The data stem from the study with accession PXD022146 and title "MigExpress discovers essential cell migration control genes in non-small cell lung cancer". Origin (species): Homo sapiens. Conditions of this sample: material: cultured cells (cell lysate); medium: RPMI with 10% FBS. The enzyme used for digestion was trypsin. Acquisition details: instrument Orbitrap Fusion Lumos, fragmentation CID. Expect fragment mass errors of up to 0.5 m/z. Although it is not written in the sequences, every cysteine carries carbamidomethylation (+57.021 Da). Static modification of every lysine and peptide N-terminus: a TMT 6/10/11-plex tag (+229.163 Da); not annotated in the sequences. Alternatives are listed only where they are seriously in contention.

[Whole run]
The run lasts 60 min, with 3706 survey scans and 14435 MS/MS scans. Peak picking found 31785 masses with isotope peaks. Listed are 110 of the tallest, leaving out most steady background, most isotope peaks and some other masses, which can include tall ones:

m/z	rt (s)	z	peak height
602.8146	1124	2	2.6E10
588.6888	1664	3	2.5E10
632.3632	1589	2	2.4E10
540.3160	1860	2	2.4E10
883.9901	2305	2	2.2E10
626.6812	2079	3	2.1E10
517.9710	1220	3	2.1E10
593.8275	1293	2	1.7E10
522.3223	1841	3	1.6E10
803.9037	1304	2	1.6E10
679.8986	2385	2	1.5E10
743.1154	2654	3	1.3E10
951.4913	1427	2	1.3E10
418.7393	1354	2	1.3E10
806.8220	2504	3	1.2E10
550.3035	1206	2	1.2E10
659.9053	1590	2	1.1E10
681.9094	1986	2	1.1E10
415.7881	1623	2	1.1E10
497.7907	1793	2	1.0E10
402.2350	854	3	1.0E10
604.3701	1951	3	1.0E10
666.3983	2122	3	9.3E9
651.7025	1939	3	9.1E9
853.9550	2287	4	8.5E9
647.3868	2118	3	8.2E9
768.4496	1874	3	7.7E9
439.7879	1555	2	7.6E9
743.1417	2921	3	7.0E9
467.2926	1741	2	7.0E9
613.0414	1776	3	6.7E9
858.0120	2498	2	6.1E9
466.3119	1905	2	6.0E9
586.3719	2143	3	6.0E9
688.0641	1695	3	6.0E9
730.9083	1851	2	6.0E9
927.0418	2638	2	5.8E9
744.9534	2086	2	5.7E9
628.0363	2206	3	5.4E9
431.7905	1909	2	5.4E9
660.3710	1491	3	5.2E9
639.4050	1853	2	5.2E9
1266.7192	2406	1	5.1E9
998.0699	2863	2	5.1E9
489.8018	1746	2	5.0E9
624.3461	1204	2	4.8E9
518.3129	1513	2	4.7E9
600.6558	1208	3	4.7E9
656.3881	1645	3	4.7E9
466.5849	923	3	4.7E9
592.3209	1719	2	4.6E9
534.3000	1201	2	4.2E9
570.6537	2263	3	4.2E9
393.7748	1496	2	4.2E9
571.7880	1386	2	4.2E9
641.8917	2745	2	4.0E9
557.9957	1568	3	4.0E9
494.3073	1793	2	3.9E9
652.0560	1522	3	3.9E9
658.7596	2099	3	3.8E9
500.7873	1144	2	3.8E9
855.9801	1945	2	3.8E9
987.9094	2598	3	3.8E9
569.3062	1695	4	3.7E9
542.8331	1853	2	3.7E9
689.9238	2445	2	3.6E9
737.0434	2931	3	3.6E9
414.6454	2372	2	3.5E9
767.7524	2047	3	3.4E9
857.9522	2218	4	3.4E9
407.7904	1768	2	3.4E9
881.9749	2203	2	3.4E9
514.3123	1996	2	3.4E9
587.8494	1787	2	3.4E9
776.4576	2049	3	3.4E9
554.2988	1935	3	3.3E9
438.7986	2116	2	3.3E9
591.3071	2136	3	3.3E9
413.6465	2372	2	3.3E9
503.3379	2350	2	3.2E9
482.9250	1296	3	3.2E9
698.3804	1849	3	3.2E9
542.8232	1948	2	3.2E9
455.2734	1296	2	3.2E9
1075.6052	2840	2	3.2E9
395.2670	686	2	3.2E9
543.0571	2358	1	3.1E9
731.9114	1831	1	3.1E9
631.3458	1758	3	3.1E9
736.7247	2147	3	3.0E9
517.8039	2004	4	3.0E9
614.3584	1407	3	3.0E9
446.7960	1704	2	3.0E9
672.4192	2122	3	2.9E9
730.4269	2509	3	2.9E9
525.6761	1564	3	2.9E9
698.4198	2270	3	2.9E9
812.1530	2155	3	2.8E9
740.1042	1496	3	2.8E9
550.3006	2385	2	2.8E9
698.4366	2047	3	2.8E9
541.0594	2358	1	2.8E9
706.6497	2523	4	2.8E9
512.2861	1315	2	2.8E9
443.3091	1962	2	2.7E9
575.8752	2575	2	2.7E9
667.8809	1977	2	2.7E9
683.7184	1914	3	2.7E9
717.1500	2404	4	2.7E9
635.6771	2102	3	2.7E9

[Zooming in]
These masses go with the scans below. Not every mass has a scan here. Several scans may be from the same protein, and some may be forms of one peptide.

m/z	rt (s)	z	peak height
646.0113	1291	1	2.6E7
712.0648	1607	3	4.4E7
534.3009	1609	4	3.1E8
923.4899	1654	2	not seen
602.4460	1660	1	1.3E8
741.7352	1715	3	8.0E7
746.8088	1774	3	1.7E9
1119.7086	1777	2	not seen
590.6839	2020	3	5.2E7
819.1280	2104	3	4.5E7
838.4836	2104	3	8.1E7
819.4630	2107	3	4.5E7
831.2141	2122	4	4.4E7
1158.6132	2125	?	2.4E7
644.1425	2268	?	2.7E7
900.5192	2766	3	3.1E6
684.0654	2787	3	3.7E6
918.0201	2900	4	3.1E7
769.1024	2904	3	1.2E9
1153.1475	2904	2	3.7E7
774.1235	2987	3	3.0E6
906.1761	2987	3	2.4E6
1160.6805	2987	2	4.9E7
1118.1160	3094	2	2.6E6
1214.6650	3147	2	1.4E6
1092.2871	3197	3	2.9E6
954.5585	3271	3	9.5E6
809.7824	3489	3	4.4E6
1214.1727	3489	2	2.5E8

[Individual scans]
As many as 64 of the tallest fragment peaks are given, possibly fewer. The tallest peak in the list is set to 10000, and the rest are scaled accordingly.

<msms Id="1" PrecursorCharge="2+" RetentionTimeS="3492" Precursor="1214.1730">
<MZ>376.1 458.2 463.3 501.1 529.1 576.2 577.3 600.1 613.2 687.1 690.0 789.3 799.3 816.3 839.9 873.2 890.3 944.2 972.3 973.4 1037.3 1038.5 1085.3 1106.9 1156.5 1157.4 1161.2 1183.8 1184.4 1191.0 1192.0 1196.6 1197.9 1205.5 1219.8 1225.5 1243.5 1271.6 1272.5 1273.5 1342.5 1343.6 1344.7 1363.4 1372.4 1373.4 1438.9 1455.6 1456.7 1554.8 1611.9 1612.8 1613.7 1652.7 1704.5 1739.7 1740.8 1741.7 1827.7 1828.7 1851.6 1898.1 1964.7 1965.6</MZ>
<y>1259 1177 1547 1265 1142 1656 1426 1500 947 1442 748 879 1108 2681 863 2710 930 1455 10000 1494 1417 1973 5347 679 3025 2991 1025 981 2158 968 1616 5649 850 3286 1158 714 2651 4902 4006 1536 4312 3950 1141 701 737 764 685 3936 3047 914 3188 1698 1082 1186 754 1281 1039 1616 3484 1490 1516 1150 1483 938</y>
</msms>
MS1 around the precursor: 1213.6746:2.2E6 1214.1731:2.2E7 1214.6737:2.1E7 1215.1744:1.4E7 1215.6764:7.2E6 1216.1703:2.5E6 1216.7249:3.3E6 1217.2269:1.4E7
Ranking:
1. NNAASEGVLASFFNSLLSK, 99%
Peaks accounted for: 376.1 (y1+), 458.2 (b2+), 463.3 (y2+), 501.1 (a3+), 529.1 (b3+), 576.2 (y3+), 600.1 (b4+), 687.1 (b5+), 799.3 (b6-NH3+), 816.3 (b6+), 873.2 (b7+), 890.3 (y6+), 944.2 (a8+), 972.3 (b8+), 973.4 (b8+ 13C), 1037.3 (y7+), 1085.3 (b9+), 1156.5 (b10+), 1184.4 (y8+), 1205.5 (precursor-H2O++), 1225.5 (b11-H2O+), 1243.5 (b11+), 1271.6 (y9+), 1272.5 (y9+ 13C), 1342.5 (y10+), 1343.6 (y10+ 13C), 1372.4 (b12-H2O+), 1373.4 (b12-NH3+), 1455.6 (y11+), 1456.7 (y11+ 13C), 1554.8 (y12+), 1611.9 (y13+), 1612.8 (y13+ 13C), 1740.8 (y14+), 1827.7 (y15+), 1828.7 (y15+ 13C), 1851.6 (b16+)

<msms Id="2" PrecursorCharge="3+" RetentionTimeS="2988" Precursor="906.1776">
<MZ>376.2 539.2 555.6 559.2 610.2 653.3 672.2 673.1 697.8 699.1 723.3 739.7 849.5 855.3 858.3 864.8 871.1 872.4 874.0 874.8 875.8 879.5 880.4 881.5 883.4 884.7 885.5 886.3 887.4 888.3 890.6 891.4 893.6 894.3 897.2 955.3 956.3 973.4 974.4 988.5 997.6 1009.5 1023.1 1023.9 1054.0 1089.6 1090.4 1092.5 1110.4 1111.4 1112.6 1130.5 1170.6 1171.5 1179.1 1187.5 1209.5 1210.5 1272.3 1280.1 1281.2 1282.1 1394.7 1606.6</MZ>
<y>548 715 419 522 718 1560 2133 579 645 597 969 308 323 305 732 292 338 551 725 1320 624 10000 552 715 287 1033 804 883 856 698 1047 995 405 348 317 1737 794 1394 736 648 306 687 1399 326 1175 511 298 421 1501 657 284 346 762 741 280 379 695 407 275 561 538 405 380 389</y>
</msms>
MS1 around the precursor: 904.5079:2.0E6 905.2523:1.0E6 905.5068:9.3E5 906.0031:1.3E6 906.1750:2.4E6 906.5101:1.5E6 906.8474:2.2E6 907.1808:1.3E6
Ranking:
1. EEAIPWPGTLAIVHSYIAYK, 99%
Peaks accounted for: 376.2 (y1+), 539.2 (y2+), 559.2 (b3+), 610.2 (y3+), 653.3 (b10-H2O++), 672.2 (b4+), 673.1 (b4+ 13C), 723.3 (y4+), 881.5 (y14++), 886.3 (y5+), 955.3 (b6+), 956.3 (b6+ 13C), 973.4 (y6+), 997.6 (b16++), 1023.1 (y16++), 1054.0 (b17++), 1089.6 (b18++), 1092.5 (y7-H2O+), 1110.4 (y7+), 1111.4 (y7+ 13C), 1209.5 (y8+), 1394.7 (b11+), 1606.6 (b13+)

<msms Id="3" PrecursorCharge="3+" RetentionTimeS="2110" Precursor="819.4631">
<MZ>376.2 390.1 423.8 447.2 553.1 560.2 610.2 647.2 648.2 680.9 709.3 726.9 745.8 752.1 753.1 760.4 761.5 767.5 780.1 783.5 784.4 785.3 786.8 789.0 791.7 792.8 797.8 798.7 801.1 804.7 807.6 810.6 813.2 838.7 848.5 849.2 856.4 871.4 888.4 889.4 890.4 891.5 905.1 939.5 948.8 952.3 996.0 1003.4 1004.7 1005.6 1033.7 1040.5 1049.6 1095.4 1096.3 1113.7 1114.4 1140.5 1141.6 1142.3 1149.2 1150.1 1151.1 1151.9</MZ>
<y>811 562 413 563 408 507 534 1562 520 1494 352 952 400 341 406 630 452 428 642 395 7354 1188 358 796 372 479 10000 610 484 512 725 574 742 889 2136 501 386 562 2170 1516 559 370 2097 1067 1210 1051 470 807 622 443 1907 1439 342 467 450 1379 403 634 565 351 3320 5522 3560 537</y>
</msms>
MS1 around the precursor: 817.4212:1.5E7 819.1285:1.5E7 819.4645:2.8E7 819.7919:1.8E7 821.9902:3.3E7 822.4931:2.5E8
Ranking:
1. CYGGLWEKDQLSIAK at M+1, 99%
Peaks accounted for: 376.2 (y1+), 390.1 (b1+), 447.2 (y2+), 553.1 (b2+), 560.2 (y3+), 610.2 (b3+), 647.2 (y4+), 648.2 (y4+ 13C), 680.9 (y8++), 726.9 (b8++), 760.4 (y5+), 780.1 (b5+), 784.4 (b9++), 838.7 (y10++), 848.5 (b10++), 888.4 (y6+), 889.4 (y6+ 13C), 905.1 (b11++), 939.5 (b12-H2O++), 948.8 (b12++), 952.3 (y13++), 1003.4 (y7+), 1033.7 (y14++), 1040.5 (b14++), 1095.4 (b7+)

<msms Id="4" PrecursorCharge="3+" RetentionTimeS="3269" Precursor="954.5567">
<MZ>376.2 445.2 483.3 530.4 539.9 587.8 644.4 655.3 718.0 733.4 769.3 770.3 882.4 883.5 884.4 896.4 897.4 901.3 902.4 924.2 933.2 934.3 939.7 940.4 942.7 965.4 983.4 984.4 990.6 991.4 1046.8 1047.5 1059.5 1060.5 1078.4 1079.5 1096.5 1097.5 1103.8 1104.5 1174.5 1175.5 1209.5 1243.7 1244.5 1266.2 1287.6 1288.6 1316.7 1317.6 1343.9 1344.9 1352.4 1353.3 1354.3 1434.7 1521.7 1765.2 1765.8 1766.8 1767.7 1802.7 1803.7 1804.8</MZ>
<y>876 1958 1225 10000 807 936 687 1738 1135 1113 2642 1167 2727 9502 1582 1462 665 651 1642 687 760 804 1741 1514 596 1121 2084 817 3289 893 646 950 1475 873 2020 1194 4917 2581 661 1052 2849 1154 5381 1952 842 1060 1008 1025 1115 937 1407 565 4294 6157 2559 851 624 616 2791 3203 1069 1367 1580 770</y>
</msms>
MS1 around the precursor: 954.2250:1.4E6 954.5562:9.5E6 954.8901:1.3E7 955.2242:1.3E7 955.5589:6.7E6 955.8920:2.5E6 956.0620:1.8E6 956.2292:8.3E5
Ranking:
1. TNPLNITLPFSFIDYYKK, 99%
Peaks accounted for: 376.2 (y1+), 445.2 (b2+), 530.4 (y4++), 587.8 (y5++), 644.4 (y6++), 655.3 (b4+), 718.0 (y7++), 733.4 (y2+), 769.3 (b5+), 770.3 (b5+ 13C), 882.4 (b6+), 883.5 (y10++), 896.4 (y3+), 897.4 (y3+ 13C), 902.4 (b14++), 940.4 (y11++), 965.4 (b7-H2O+), 983.4 (b7+ or b15++), 990.6 (y12++), 1047.5 (y13++), 1059.5 (y4+), 1060.5 (y4+ 13C), 1078.4 (b8-H2O+), 1096.5 (b8+), 1097.5 (b8+ 13C), 1104.5 (y14++), 1174.5 (y5+), 1175.5 (y5+ 13C), 1209.5 (y16++), 1243.7 (b17++), 1266.2 (y17++), 1287.6 (y6+), 1288.6 (y6+ 13C), 1434.7 (y7+), 1521.7 (y8+), 1765.8 (y10+), 1766.8 (y10+ 13C)

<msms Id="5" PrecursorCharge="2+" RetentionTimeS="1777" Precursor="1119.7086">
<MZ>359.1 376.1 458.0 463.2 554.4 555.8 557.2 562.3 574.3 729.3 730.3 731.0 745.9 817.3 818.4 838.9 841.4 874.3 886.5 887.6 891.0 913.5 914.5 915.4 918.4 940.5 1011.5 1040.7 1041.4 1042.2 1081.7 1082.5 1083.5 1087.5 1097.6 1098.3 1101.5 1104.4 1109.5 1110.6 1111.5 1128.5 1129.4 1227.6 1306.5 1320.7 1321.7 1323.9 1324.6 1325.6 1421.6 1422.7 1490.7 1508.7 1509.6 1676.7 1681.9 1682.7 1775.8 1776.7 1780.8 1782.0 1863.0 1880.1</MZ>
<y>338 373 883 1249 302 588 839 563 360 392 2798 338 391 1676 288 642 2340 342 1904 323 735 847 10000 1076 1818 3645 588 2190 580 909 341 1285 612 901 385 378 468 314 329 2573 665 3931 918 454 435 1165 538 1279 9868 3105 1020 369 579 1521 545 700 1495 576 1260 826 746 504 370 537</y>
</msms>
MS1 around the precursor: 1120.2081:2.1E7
Ranking:
1. EVVKPVPITSPAVSK, 99%
Peaks accounted for: 376.1 (y1+), 458.0 (b2+), 463.2 (y2+), 557.2 (b3+), 562.3 (y3+), 730.3 (y5+), 817.3 (y6+), 818.4 (y6+ 13C), 838.9 (b12++), 841.4 (y12++), 886.5 (a4+), 891.0 (y13++), 914.5 (b4+), 915.4 (b4+ 13C), 918.4 (y7+), 940.5 (y14++), 1011.5 (b5+), 1082.5 (a6+), 1128.5 (y9+), 1129.4 (y9+ 13C), 1227.6 (y10+), 1306.5 (y11-H2O+), 1320.7 (b8+), 1321.7 (b8+ 13C), 1324.6 (y11+), 1325.6 (y11+ 13C), 1421.6 (b9+), 1422.7 (b9+ 13C), 1490.7 (b10-H2O+), 1508.7 (b10+), 1509.6 (b10+ 13C), 1681.9 (y12+), 1682.7 (y12+ 13C), 1780.8 (y13+), 1782.0 (y13+ 13C), 1880.1 (y14+)

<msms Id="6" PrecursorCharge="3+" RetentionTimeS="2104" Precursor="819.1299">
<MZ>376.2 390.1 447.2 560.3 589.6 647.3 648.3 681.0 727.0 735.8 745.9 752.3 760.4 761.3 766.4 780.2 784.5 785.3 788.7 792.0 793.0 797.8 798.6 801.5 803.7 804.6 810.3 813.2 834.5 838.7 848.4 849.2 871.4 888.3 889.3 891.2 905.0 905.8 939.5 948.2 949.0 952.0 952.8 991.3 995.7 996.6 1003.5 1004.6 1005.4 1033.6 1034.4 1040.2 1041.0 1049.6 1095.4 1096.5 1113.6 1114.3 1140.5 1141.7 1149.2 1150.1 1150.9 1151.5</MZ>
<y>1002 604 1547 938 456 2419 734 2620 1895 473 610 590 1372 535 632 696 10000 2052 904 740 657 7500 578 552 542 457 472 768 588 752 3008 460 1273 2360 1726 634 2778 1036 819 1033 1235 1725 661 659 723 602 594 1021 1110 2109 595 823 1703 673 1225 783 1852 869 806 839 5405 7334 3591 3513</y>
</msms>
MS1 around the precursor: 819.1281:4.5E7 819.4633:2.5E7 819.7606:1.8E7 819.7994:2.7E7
Ranking:
1. CYGGLWEKDQLSIAK, 99%
Peaks accounted for: 376.2 (y1+), 390.1 (b1+), 447.2 (y2+), 560.3 (y3+), 647.3 (y4+), 648.3 (y4+ 13C), 681.0 (y8++), 727.0 (b8++), 760.4 (y5+), 761.3 (y5+ 13C), 780.2 (b5+), 784.5 (b9++), 848.4 (b10++), 871.4 (y6-NH3+), 888.3 (y6+), 889.3 (y6+ 13C), 905.0 (b11++), 939.5 (b12-H2O++), 948.2 (b12++ or b6-H2O+), 952.0 (y13++), 1003.5 (y7+), 1005.4 (b13++), 1033.6 (y14++), 1095.4 (b7+), 1096.5 (b7+ 13C)

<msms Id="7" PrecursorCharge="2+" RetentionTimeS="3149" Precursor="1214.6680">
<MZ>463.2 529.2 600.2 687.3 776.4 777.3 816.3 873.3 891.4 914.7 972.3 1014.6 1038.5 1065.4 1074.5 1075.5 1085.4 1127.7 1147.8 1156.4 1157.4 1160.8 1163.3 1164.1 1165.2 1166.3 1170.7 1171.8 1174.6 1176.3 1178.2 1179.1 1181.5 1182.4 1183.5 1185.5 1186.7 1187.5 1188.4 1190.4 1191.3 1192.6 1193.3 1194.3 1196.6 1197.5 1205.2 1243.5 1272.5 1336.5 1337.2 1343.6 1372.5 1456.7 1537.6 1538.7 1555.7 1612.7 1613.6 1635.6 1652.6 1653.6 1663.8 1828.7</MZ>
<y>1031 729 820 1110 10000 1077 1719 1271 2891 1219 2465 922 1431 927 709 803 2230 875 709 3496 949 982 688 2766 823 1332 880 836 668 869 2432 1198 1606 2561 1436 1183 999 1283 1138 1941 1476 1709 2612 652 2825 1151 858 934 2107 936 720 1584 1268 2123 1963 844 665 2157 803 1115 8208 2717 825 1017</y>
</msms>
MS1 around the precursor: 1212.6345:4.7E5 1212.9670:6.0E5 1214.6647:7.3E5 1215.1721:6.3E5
Relative to scan 1, the neutral mass is about 0.99 Da heavier. Recurring here: that scan's b5+, b6+, b7+, b8+, b9+, b10+, b11+ and y2+.
Ranking:
1. NNAASEGVLASFFN(+0.98)SLLSK, 98%
Peaks accounted for: 463.2 (y2+), 529.2 (b3+), 600.2 (b4+), 687.3 (b5+), 776.4 (y5+), 777.3 (y5+ 13C), 816.3 (b6+), 873.3 (b7+), 891.4 (y6+), 972.3 (b8+), 1038.5 (y7+), 1085.4 (b9+), 1156.4 (b10+), 1157.4 (b10+ 13C), 1185.5 (y8+), 1243.5 (b11+), 1272.5 (y9+), 1343.6 (y10+), 1372.5 (b12-H2O+), 1456.7 (y11+), 1537.6 (b13+), 1555.7 (y12+), 1612.7 (y13+), 1613.6 (y13+ 13C), 1635.6 (b14-NH3+), 1652.6 (b14+), 1653.6 (b14+ 13C)

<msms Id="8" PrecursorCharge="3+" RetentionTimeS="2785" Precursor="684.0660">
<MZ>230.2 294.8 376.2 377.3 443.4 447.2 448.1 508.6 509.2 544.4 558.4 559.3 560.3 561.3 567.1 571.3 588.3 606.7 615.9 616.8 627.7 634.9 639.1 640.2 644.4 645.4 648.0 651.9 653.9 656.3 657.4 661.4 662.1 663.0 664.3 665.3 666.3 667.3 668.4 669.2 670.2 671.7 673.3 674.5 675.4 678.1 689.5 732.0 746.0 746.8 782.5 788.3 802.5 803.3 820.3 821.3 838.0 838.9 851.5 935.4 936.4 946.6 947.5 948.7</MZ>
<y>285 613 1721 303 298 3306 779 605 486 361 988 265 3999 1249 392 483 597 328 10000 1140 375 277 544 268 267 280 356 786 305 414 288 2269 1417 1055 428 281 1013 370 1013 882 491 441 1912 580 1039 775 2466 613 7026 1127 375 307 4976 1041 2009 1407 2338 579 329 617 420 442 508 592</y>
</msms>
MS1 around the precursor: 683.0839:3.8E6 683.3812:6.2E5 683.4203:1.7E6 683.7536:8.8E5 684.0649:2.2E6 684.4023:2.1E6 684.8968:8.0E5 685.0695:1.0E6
Ranking:
1. SRDPSLMVDFILAK, 99%
Peaks accounted for: 376.2 (y1+), 377.3 (y1+ 13C), 447.2 (y2+), 448.1 (y2+ 13C), 558.4 (b8++), 560.3 (y3+), 561.3 (y3+ 13C), 588.3 (b3+), 615.9 (b9++), 656.3 (y4-NH3+), 673.3 (y4+), 689.5 (b10++), 732.0 (y11++), 746.0 (b11++), 802.5 (b12++), 820.3 (y5+), 838.0 (b13++), 935.4 (y6+), 936.4 (y6+ 13C)

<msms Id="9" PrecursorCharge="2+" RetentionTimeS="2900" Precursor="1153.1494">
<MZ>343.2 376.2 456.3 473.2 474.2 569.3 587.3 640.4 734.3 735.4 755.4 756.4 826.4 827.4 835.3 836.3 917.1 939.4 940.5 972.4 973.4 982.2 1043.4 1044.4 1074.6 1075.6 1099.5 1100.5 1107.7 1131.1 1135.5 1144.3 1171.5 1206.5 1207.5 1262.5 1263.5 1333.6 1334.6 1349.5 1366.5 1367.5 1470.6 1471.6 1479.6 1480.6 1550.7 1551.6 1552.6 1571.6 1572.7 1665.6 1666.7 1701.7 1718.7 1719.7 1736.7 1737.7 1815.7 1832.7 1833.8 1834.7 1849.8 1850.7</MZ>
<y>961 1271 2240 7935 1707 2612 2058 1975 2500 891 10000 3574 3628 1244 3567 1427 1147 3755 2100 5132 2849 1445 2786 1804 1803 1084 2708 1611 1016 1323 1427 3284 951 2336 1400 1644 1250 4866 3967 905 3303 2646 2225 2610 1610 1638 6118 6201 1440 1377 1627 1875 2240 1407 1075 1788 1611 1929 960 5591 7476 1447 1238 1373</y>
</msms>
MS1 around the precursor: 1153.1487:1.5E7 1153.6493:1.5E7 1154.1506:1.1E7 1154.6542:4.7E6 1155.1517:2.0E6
Ranking:
1. LILADALCYAHTFNPK, 99%
Peaks accounted for: 343.2 (b1+), 376.2 (y1+), 456.3 (b2+), 473.2 (y2+), 474.2 (y2+ 13C), 569.3 (b3+), 587.3 (y3+), 640.4 (b4+), 734.3 (y4+), 735.4 (y4+ 13C), 755.4 (b5+), 756.4 (b5+ 13C), 826.4 (b6+), 827.4 (b6+ 13C), 835.3 (y5+), 836.3 (y5+ 13C), 939.4 (b7+), 940.5 (b7+ 13C), 972.4 (y6+), 973.4 (y6+ 13C), 1043.4 (y7+), 1044.4 (y7+ 13C), 1099.5 (b8+), 1100.5 (b8+ 13C), 1144.3 (precursor-H2O++), 1206.5 (y8+), 1207.5 (y8+ 13C), 1262.5 (b9+), 1263.5 (b9+ 13C), 1333.6 (b10+), 1334.6 (b10+ 13C), 1349.5 (y9-NH3+), 1366.5 (y9+), 1367.5 (y9+ 13C), 1470.6 (b11+), 1479.6 (y10+), 1480.6 (y10+ 13C), 1550.7 (y11+), 1551.6 (y11+ 13C), 1571.6 (b12+), 1572.7 (b12+ 13C), 1665.6 (y12+), 1666.7 (y12+ 13C), 1718.7 (b13+ or y13-H2O+), 1719.7 (y13-NH3+), 1736.7 (y13+), 1737.7 (y13+ 13C), 1815.7 (b14-NH3+), 1832.7 (b14+), 1833.8 (b14+ 13C), 1849.8 (y14+), 1850.7 (y14+ 13C)

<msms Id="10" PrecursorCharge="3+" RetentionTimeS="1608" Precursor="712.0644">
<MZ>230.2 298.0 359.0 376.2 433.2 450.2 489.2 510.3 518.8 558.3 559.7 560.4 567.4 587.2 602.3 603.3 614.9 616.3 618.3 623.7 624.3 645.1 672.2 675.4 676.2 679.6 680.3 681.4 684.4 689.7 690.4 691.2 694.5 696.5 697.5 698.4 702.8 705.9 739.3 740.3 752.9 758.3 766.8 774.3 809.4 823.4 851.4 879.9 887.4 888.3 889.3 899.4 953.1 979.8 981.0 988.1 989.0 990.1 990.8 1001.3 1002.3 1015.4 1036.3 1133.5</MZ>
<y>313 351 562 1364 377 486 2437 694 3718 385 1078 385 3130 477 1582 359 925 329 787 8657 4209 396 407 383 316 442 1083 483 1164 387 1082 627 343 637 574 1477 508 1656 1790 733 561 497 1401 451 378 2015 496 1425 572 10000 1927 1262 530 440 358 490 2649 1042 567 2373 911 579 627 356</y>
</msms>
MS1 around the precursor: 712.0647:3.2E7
Ranking:
1. EVESVDLPHCHLIK, 99%
Peaks accounted for: 376.2 (y1+), 450.2 (y5++), 489.2 (y2+), 518.8 (y6++), 559.7 (y12+++), 567.4 (y7++), 587.2 (b3+), 602.3 (y3+), 603.3 (y3+ 13C), 618.3 (b9++), 623.7 (y8++), 698.4 (b10++), 705.9 (precursor-H2O+++), 739.3 (y4+), 740.3 (y4+ 13C), 766.8 (b11++), 774.3 (y11++), 823.4 (b12++), 888.3 (b6+ or y13++), 899.4 (y5+), 1001.3 (b7+), 1002.3 (b7+ 13C), 1133.5 (y7+)

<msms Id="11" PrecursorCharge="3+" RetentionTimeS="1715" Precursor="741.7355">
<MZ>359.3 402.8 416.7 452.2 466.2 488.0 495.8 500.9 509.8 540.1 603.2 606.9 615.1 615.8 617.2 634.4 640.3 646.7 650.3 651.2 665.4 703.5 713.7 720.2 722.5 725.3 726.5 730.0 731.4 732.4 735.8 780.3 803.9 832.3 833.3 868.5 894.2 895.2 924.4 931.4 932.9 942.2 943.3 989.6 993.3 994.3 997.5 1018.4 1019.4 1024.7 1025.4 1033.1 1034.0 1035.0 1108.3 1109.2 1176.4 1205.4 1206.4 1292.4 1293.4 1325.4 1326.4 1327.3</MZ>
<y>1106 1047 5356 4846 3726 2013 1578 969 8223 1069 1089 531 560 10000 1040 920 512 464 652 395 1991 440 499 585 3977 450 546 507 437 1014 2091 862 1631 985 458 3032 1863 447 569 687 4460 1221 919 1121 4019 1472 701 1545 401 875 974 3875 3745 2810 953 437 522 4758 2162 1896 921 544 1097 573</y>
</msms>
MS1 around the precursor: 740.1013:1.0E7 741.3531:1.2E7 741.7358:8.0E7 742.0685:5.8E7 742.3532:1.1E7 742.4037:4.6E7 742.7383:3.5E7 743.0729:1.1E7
Ranking:
1. KMNVSPDVNYEELAR, 99%
Peaks accounted for: 416.7 (b3++), 466.2 (b4++), 488.0 (y4+), 509.8 (b5++), 603.2 (y10++), 615.8 (b7++), 617.2 (y5+), 646.7 (y11++), 665.4 (b8++), 722.5 (b9++), 735.8 (precursor-H2O+++), 780.3 (y6+), 803.9 (b10++), 832.3 (b3+), 833.3 (b3+ 13C), 868.5 (b11++), 894.2 (y7+), 895.2 (y7+ 13C), 931.4 (b4+), 932.9 (b12++), 989.6 (b13++), 993.3 (y8+), 994.3 (y8+ 13C), 1018.4 (b5+), 1019.4 (b5+ 13C), 1025.4 (b14++), 1108.3 (y9+), 1109.2 (y9+ 13C), 1205.4 (y10+), 1206.4 (y10+ 13C), 1292.4 (y11+), 1293.4 (y11+ 13C)

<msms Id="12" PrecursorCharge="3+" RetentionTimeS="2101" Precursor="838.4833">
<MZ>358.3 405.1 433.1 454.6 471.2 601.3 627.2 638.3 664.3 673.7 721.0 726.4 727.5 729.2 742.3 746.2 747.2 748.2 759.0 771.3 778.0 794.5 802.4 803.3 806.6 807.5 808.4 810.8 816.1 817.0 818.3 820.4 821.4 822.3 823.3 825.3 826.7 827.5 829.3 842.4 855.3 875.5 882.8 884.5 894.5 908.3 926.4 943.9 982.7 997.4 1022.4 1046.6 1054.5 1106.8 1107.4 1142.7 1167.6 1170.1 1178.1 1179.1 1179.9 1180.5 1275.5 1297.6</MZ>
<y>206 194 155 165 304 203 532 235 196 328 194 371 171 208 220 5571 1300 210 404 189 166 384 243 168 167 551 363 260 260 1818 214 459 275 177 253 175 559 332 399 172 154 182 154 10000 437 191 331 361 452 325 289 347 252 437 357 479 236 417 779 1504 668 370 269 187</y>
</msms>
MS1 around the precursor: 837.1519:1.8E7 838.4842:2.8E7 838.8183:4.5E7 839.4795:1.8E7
Ranking: unidentified

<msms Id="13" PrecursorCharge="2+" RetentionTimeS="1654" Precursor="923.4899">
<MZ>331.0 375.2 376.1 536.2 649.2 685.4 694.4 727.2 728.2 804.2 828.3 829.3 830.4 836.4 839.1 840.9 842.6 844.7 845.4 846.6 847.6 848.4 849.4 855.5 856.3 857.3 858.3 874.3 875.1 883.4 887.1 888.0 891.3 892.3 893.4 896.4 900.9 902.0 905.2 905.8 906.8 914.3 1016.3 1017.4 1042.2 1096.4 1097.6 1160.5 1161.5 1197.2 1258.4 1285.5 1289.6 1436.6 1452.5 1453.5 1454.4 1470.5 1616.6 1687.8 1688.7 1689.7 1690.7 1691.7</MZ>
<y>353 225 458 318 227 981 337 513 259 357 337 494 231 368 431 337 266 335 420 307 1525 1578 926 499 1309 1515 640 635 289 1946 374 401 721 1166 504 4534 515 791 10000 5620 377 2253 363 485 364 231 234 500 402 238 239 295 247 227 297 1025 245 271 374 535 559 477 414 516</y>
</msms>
Ranking:
1. GITSSEEYTLCK, 90%
Peaks accounted for: 376.1 (y1+), 536.2 (y2+), 649.2 (y3+), 896.4 (y5-NH3+), 914.3 (precursor-H2O++), 1096.4 (b8+)

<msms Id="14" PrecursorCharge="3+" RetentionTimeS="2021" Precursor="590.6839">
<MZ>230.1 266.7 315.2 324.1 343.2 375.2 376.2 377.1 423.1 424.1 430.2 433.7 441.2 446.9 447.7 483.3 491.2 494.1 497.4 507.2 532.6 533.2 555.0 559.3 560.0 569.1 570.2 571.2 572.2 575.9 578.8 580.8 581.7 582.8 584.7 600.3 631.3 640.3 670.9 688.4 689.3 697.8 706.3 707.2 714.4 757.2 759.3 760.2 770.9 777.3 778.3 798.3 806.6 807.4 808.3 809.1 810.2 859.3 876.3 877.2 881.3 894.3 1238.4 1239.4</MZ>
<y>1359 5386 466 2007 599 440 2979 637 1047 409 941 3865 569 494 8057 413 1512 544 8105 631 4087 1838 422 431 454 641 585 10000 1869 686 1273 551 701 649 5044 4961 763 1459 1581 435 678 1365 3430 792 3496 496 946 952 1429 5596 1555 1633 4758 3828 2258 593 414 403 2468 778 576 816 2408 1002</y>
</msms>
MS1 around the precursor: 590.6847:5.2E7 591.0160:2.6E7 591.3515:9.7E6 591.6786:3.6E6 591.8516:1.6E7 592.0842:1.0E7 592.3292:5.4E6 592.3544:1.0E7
Ranking:
1. ISPPWALEDKR, 99%
Peaks accounted for: 266.7 (y2++), 324.1 (y3++), 343.2 (b1+), 430.2 (b2+), 441.2 (b6++), 447.7 (y9+++), 532.6 (y2+), 584.7 (precursor-H2O+++), 670.9 (y9++), 714.4 (y10++), 798.3 (b10++), 881.3 (b6+), 1238.4 (b9+), 1239.4 (b9+ 13C)

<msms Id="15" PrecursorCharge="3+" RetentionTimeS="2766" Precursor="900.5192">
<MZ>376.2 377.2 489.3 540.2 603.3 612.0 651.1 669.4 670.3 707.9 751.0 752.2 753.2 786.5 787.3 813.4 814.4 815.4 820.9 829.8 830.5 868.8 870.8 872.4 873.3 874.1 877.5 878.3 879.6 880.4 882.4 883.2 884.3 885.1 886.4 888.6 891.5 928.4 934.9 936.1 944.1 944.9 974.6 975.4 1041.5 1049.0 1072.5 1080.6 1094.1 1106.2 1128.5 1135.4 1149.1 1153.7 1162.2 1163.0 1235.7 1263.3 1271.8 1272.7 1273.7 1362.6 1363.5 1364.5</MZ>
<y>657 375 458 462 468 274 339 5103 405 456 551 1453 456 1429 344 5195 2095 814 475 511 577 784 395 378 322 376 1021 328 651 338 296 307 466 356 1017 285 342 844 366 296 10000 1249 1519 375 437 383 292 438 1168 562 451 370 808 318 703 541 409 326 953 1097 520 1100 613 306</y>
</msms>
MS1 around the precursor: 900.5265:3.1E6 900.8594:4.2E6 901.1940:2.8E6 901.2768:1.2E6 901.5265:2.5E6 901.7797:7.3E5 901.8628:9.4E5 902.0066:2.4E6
Ranking:
1. FYPDKIDYASLDPLNIK, 99%
Peaks accounted for: 376.2 (y1+), 489.3 (y2+), 540.2 (b2+), 603.3 (y3+), 669.4 (b7++), 751.0 (b8++), 752.2 (b4+), 753.2 (b4+ 13C), 786.5 (b9++), 813.4 (y5+), 814.4 (y5+ 13C), 829.8 (b10++), 877.5 (b11-H2O++), 886.4 (b11++), 928.4 (y6+), 944.1 (b12++), 974.6 (y13++), 1041.5 (y7+), 1049.0 (b14++), 1080.6 (y15++), 1106.2 (b15++), 1128.5 (y8+), 1162.2 (y16++), 1362.6 (y10+), 1363.5 (y10+ 13C)

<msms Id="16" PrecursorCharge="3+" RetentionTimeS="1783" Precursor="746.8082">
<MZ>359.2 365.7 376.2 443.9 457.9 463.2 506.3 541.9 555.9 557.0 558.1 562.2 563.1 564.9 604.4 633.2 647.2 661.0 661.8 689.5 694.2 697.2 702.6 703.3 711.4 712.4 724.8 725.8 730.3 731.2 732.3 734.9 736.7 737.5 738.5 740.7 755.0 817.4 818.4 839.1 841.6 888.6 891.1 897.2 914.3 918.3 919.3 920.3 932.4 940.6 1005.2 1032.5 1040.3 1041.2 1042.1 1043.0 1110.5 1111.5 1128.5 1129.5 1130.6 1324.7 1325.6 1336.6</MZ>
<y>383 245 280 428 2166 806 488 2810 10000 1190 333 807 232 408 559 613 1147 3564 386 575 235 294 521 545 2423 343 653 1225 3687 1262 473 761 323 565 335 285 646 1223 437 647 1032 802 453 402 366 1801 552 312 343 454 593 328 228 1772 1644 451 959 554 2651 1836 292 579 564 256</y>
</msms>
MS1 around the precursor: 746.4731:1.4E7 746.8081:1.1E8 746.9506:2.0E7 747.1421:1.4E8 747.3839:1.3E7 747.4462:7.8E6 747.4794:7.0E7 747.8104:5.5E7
The same neutral mass as scan 5, in a different charge state and at about the same time. The peaks in common include that scan's y5+, y6+, y7+, y9+, y11+, y12++, y13++ and y14++.
Ranking:
1. EVVKPVPITSPAVSK, 99%
Peaks accounted for: 365.7 (y5++), 376.2 (y1+), 457.9 (b4++), 463.2 (y2+), 506.3 (b5++), 555.9 (b6++), 562.2 (y3+), 563.1 (y3+ 13C), 564.9 (y9++), 604.4 (b7++), 633.2 (y4+), 661.0 (b8++), 711.4 (b9++), 730.3 (y5+), 731.2 (y5+ 13C), 755.0 (b10++), 817.4 (y6+), 818.4 (y6+ 13C), 841.6 (y12++), 888.6 (b13++), 891.1 (y13++), 918.3 (y7+), 919.3 (y7+ 13C), 940.6 (y14++), 1110.5 (b6+), 1128.5 (y9+), 1129.5 (y9+ 13C), 1324.7 (y11+), 1325.6 (y11+ 13C)

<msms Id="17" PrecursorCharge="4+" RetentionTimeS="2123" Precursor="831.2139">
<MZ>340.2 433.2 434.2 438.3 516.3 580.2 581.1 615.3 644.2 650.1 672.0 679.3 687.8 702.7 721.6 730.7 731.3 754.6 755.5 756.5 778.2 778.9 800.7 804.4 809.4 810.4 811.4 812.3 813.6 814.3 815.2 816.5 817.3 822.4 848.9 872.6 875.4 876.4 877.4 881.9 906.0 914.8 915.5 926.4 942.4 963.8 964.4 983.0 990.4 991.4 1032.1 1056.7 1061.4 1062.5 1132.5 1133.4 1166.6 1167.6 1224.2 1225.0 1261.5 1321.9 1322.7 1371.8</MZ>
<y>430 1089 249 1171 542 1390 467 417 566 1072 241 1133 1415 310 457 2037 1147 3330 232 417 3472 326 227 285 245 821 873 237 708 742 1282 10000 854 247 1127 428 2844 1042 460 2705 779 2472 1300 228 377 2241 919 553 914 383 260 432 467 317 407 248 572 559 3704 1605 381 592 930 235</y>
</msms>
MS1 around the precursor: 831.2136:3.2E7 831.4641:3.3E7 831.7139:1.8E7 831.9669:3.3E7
Ranking:
1. VTDRNITLSLVANPSHLEAADPVVM(+15.99)GK, 99%
Peaks accounted for: 340.2 (y4++), 433.2 (y2+), 434.2 (y2+ 13C), 438.3 (y6++), 580.2 (y3+), 581.1 (y3+ 13C), 615.3 (b9++), 650.1 (b16+++), 679.3 (y4+), 687.8 (y11++ or b17+++), 730.7 (b18+++), 754.6 (b19+++), 778.2 (b20+++ or y5+), 815.2 (b5+), 816.5 (b21+++), 848.9 (y14++ or b22+++), 875.4 (y6+), 876.4 (y6+ 13C), 881.9 (b23+++), 914.8 (b24+++), 963.8 (b25+++), 990.4 (y7+), 991.4 (y7+ 13C), 1061.4 (y8+), 1062.5 (y8+ 13C), 1132.5 (y9+), 1133.4 (y9+ 13C), 1166.6 (b20++), 1224.2 (b21++), 1261.5 (y10+), 1322.7 (b23++), 1371.8 (b24++)

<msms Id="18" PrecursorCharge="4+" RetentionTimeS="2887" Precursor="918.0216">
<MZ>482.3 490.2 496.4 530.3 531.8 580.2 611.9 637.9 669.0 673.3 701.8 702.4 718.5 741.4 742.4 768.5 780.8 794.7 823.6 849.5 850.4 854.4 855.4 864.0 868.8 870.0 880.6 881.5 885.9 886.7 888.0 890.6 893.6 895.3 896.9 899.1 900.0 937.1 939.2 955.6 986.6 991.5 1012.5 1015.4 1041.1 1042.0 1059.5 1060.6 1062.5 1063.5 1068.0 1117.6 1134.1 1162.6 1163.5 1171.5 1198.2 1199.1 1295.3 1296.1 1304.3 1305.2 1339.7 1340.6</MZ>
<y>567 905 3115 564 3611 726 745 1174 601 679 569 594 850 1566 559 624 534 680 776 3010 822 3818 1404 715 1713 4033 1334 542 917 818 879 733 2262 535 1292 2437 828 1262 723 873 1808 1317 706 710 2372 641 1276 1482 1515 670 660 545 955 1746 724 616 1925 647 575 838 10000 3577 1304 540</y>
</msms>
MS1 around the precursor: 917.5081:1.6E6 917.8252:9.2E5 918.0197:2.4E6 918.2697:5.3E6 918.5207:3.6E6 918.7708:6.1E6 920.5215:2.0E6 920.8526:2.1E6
Ranking:
1. LVEGILHAPDAGWGNLVYVVNYPKDNK, 99%
Peaks accounted for: 490.2 (y2+), 496.4 (b7++), 530.3 (y5++), 531.8 (b8++), 580.2 (b9++), 611.9 (y6++), 637.9 (b10++), 673.3 (b11++), 701.8 (b12++), 718.5 (y8++), 741.4 (b5+), 742.4 (b5+ 13C), 849.5 (y10++), 854.4 (b6+), 855.4 (b6+ 13C), 870.0 (y19+++), 880.6 (b15++), 893.6 (y20+++), 899.1 (y11++), 937.1 (b16++), 955.6 (y12++), 986.6 (b17++), 991.5 (b7+), 1012.5 (y13++), 1041.1 (y14++), 1059.5 (y5+), 1060.6 (b25+++), 1062.5 (b8+), 1063.5 (b8+ 13C), 1068.0 (b18++), 1117.6 (b19++), 1134.1 (y15++), 1162.6 (y16++), 1198.2 (y17++), 1304.3 (y19++), 1339.7 (y20++)

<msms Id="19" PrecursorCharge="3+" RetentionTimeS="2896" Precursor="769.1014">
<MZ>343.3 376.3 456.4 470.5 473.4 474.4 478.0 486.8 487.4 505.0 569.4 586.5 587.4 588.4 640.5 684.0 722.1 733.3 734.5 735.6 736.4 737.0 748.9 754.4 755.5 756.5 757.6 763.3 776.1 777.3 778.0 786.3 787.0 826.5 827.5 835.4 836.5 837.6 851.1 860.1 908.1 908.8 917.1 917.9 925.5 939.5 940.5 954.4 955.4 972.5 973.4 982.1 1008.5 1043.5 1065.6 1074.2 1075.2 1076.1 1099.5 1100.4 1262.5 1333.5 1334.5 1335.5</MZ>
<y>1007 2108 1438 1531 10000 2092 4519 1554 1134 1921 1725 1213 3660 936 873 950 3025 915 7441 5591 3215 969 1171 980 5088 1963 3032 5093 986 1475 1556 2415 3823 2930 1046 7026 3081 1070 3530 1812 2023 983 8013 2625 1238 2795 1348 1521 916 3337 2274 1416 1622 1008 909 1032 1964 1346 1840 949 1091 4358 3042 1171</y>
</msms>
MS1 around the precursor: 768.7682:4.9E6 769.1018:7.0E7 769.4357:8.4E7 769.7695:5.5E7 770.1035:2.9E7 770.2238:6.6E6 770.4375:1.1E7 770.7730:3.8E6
Same neutral mass as scan 9, in a different charge state and at about the same time. The peaks in common include scan 9's b10+, y1+, y2+, y3+, y4+, y5+, y6+ and y7+.
Ranking:
1. LILADALCYAHTFNPK, 99%
Peaks accounted for: 343.3 (b1+), 376.3 (y1+), 473.4 (y2+), 474.4 (y2+ 13C), 486.8 (y6++), 569.4 (b3+), 587.4 (y3+), 588.4 (y3+ 13C), 640.5 (b4+), 684.0 (y9++), 734.5 (y4+), 736.4 (b11++), 755.5 (b5+), 756.5 (b5+ 13C), 763.3 (precursor-H2O+++), 776.1 (y11++), 786.3 (b12++), 826.5 (b6+), 827.5 (b6+ 13C), 835.4 (y5+), 836.5 (y5+ 13C), 851.1 (b13-H2O++), 860.1 (b13++ or y13-H2O++), 908.1 (b14-H2O++), 917.1 (b14++), 925.5 (y14++), 939.5 (b7+), 940.5 (b7+ 13C), 972.5 (y6+), 973.4 (y6+ 13C), 982.1 (y15++), 1043.5 (y7+), 1099.5 (b8+), 1100.4 (b8+ 13C), 1262.5 (b9+), 1333.5 (b10+), 1334.5 (b10+ 13C)

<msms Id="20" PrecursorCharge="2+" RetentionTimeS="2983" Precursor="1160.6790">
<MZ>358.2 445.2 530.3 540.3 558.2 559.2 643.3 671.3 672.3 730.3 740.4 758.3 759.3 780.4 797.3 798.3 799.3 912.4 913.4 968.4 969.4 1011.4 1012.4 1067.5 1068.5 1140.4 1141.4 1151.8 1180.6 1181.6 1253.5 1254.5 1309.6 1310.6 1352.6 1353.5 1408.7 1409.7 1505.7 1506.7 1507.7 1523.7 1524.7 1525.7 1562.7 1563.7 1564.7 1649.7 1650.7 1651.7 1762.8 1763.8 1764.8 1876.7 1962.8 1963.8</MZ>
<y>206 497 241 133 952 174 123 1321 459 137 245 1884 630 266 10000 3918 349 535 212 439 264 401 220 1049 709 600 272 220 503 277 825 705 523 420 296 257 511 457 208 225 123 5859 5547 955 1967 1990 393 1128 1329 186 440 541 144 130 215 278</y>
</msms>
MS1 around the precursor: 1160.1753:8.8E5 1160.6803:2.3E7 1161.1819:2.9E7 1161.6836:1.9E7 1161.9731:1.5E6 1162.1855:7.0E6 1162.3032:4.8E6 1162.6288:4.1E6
Ranking:
1. QIQELVEAIVLPMNHK, 90%
Peaks accounted for: 758.3 (y4+), 759.3 (y4+ 13C), 797.3 (y12++), 912.4 (a6+), 968.4 (y6+), 969.4 (y6+ 13C), 1067.5 (y7+), 1068.5 (y7+ 13C), 1140.4 (b8+), 1141.4 (b8+ 13C), 1180.6 (y8+), 1181.6 (y8+ 13C), 1253.5 (b9+), 1254.5 (b9+ 13C), 1352.6 (b10+), 1353.5 (b10+ 13C), 1562.7 (b12+), 1563.7 (b12+ 13C), 1962.8 (y15+), 1963.8 (y15+ 13C)

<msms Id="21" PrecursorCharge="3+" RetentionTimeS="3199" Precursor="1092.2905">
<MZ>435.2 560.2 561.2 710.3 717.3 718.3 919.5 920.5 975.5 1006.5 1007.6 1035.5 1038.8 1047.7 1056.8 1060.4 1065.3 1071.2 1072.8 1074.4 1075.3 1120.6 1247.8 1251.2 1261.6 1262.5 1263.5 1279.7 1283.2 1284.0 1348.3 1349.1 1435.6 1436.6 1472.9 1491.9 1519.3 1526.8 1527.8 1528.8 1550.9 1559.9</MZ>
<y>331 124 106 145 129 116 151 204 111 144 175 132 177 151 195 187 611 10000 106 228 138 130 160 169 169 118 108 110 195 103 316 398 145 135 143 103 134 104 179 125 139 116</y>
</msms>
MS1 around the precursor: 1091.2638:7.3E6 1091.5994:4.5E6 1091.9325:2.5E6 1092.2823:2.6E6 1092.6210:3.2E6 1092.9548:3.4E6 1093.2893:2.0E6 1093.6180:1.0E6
Ranking:
1. TGSLEAAQALQNLALM(+15.99)RPELVIPPVLER, 90%
Peaks accounted for: 920.5 (b16-H2O++)

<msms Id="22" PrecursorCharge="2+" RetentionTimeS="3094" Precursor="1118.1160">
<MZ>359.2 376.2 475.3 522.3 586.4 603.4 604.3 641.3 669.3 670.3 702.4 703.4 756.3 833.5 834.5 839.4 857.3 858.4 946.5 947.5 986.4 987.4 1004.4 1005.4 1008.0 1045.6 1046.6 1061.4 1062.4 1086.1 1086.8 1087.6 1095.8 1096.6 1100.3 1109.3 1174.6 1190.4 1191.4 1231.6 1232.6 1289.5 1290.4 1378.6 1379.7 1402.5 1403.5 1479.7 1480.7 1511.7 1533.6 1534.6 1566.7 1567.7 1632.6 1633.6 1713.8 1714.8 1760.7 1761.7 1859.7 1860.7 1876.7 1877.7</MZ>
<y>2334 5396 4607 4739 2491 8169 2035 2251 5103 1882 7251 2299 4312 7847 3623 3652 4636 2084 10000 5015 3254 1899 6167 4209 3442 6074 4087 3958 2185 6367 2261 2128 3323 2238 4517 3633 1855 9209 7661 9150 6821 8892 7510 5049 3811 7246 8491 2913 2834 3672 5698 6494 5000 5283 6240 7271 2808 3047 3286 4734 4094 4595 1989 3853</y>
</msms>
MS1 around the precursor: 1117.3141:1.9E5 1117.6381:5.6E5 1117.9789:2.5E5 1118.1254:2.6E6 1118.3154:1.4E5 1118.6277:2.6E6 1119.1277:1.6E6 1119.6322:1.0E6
Ranking:
1. EYFSTFGEVLMVQVK, 99%
Peaks accounted for: 359.2 (b1+ or y1-NH3+), 376.2 (y1+), 475.3 (y2+), 522.3 (b2+), 586.4 (y3-NH3+), 603.4 (y3+), 604.3 (y3+ 13C), 641.3 (a3+), 669.3 (b3+), 670.3 (b3+ 13C), 702.4 (y4+), 703.4 (y4+ 13C), 756.3 (b4+), 833.5 (y5+), 834.5 (y5+ 13C), 839.4 (b5-H2O+), 857.3 (b5+), 858.4 (b5+ 13C), 946.5 (y6+), 947.5 (y6+ 13C), 986.4 (b6-H2O+), 987.4 (b6-H2O+ 13C), 1004.4 (b6+), 1005.4 (b6+ 13C), 1045.6 (y7+), 1046.6 (y7+ 13C), 1061.4 (b7+), 1062.4 (b7+ 13C), 1109.3 (precursor-H2O++), 1174.6 (y8+), 1190.4 (b8+), 1191.4 (b8+ 13C), 1231.6 (y9+), 1232.6 (y9+ 13C), 1289.5 (b9+), 1290.4 (b9+ 13C), 1378.6 (y10+), 1379.7 (y10+ 13C), 1402.5 (b10+), 1479.7 (y11+), 1480.7 (y11+ 13C), 1533.6 (b11+), 1534.6 (b11+ 13C), 1566.7 (y12+), 1567.7 (y12+ 13C), 1632.6 (b12+), 1633.6 (b12+ 13C), 1713.8 (y13+), 1714.8 (y13+ 13C), 1760.7 (b13+), 1859.7 (b14+), 1860.7 (b14+ 13C), 1876.7 (y14+)

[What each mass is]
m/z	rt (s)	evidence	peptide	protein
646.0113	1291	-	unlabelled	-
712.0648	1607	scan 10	EVESVDLPHCHLIK	PON2
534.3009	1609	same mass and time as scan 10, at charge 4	EVESVDLPHCHLIK	PON2
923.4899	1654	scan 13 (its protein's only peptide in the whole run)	GITSSEEYTLCK	HELZ (rests on one peptide)
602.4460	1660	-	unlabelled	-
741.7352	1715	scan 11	KMNVSPDVNYEELAR	PSMC3
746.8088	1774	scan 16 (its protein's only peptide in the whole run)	EVVKPVPITSPAVSK	PDLIM5 (rests on one peptide)
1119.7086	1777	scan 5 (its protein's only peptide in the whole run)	EVVKPVPITSPAVSK	PDLIM5 (rests on one peptide)
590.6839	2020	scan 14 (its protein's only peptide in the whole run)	ISPPWALEDKR	PLEKHA6 (rests on one peptide)
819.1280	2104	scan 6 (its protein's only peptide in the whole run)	CYGGLWEKDQLSIAK	INPP5K (rests on one peptide)
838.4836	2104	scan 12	unlabelled	-
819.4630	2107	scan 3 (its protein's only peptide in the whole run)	CYGGLWEKDQLSIAK at M+1	INPP5K (rests on one peptide)
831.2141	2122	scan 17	VTDRNITLSLVANPSHLEAADPVVM(+15.99)GK	OGDH
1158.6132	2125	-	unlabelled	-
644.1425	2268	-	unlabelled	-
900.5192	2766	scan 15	FYPDKIDYASLDPLNIK	EHBP1L1
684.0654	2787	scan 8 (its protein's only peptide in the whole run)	SRDPSLMVDFILAK	FANCA (rests on one peptide)
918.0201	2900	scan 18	LVEGILHAPDAGWGNLVYVVNYPKDNK	TARDBP
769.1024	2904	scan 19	LILADALCYAHTFNPK	LAP3
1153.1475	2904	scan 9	LILADALCYAHTFNPK	LAP3
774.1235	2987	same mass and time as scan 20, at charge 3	QIQELVEAIVLPMNHK	PSMC3
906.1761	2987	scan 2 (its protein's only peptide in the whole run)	EEAIPWPGTLAIVHSYIAYK	PHF21A (rests on one peptide)
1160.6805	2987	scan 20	QIQELVEAIVLPMNHK	PSMC3
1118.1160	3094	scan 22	EYFSTFGEVLMVQVK	TARDBP
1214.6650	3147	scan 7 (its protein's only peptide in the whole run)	NNAASEGVLASFFN(+0.98)SLLSK	DYNC1LI2 (rests on one peptide)
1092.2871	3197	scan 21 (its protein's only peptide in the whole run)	TGSLEAAQALQNLALM(+15.99)RPELVIPPVLER	PSME4 (rests on one peptide)
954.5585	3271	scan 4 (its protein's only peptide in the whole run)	TNPLNITLPFSFIDYYKK	HSPA12A (rests on one peptide)
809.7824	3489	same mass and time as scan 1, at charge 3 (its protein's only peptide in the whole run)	NNAASEGVLASFFNSLLSK	DYNC1LI2 (rests on one peptide)
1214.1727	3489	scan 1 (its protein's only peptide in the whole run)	NNAASEGVLASFFNSLLSK	DYNC1LI2 (rests on one peptide)

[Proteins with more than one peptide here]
- Scans 11 and 20: 2 peptides of 26S proteasome regulatory subunit 6A (PSMC3, P17980). These scans cover residues 194-209 and 372-386 of its 439 residues.
- Scans 18 and 22: 2 peptides of TAR DNA-binding protein 43 (TARDBP, Q13148). These scans cover residues 56-82 and 122-136 of its 414 residues.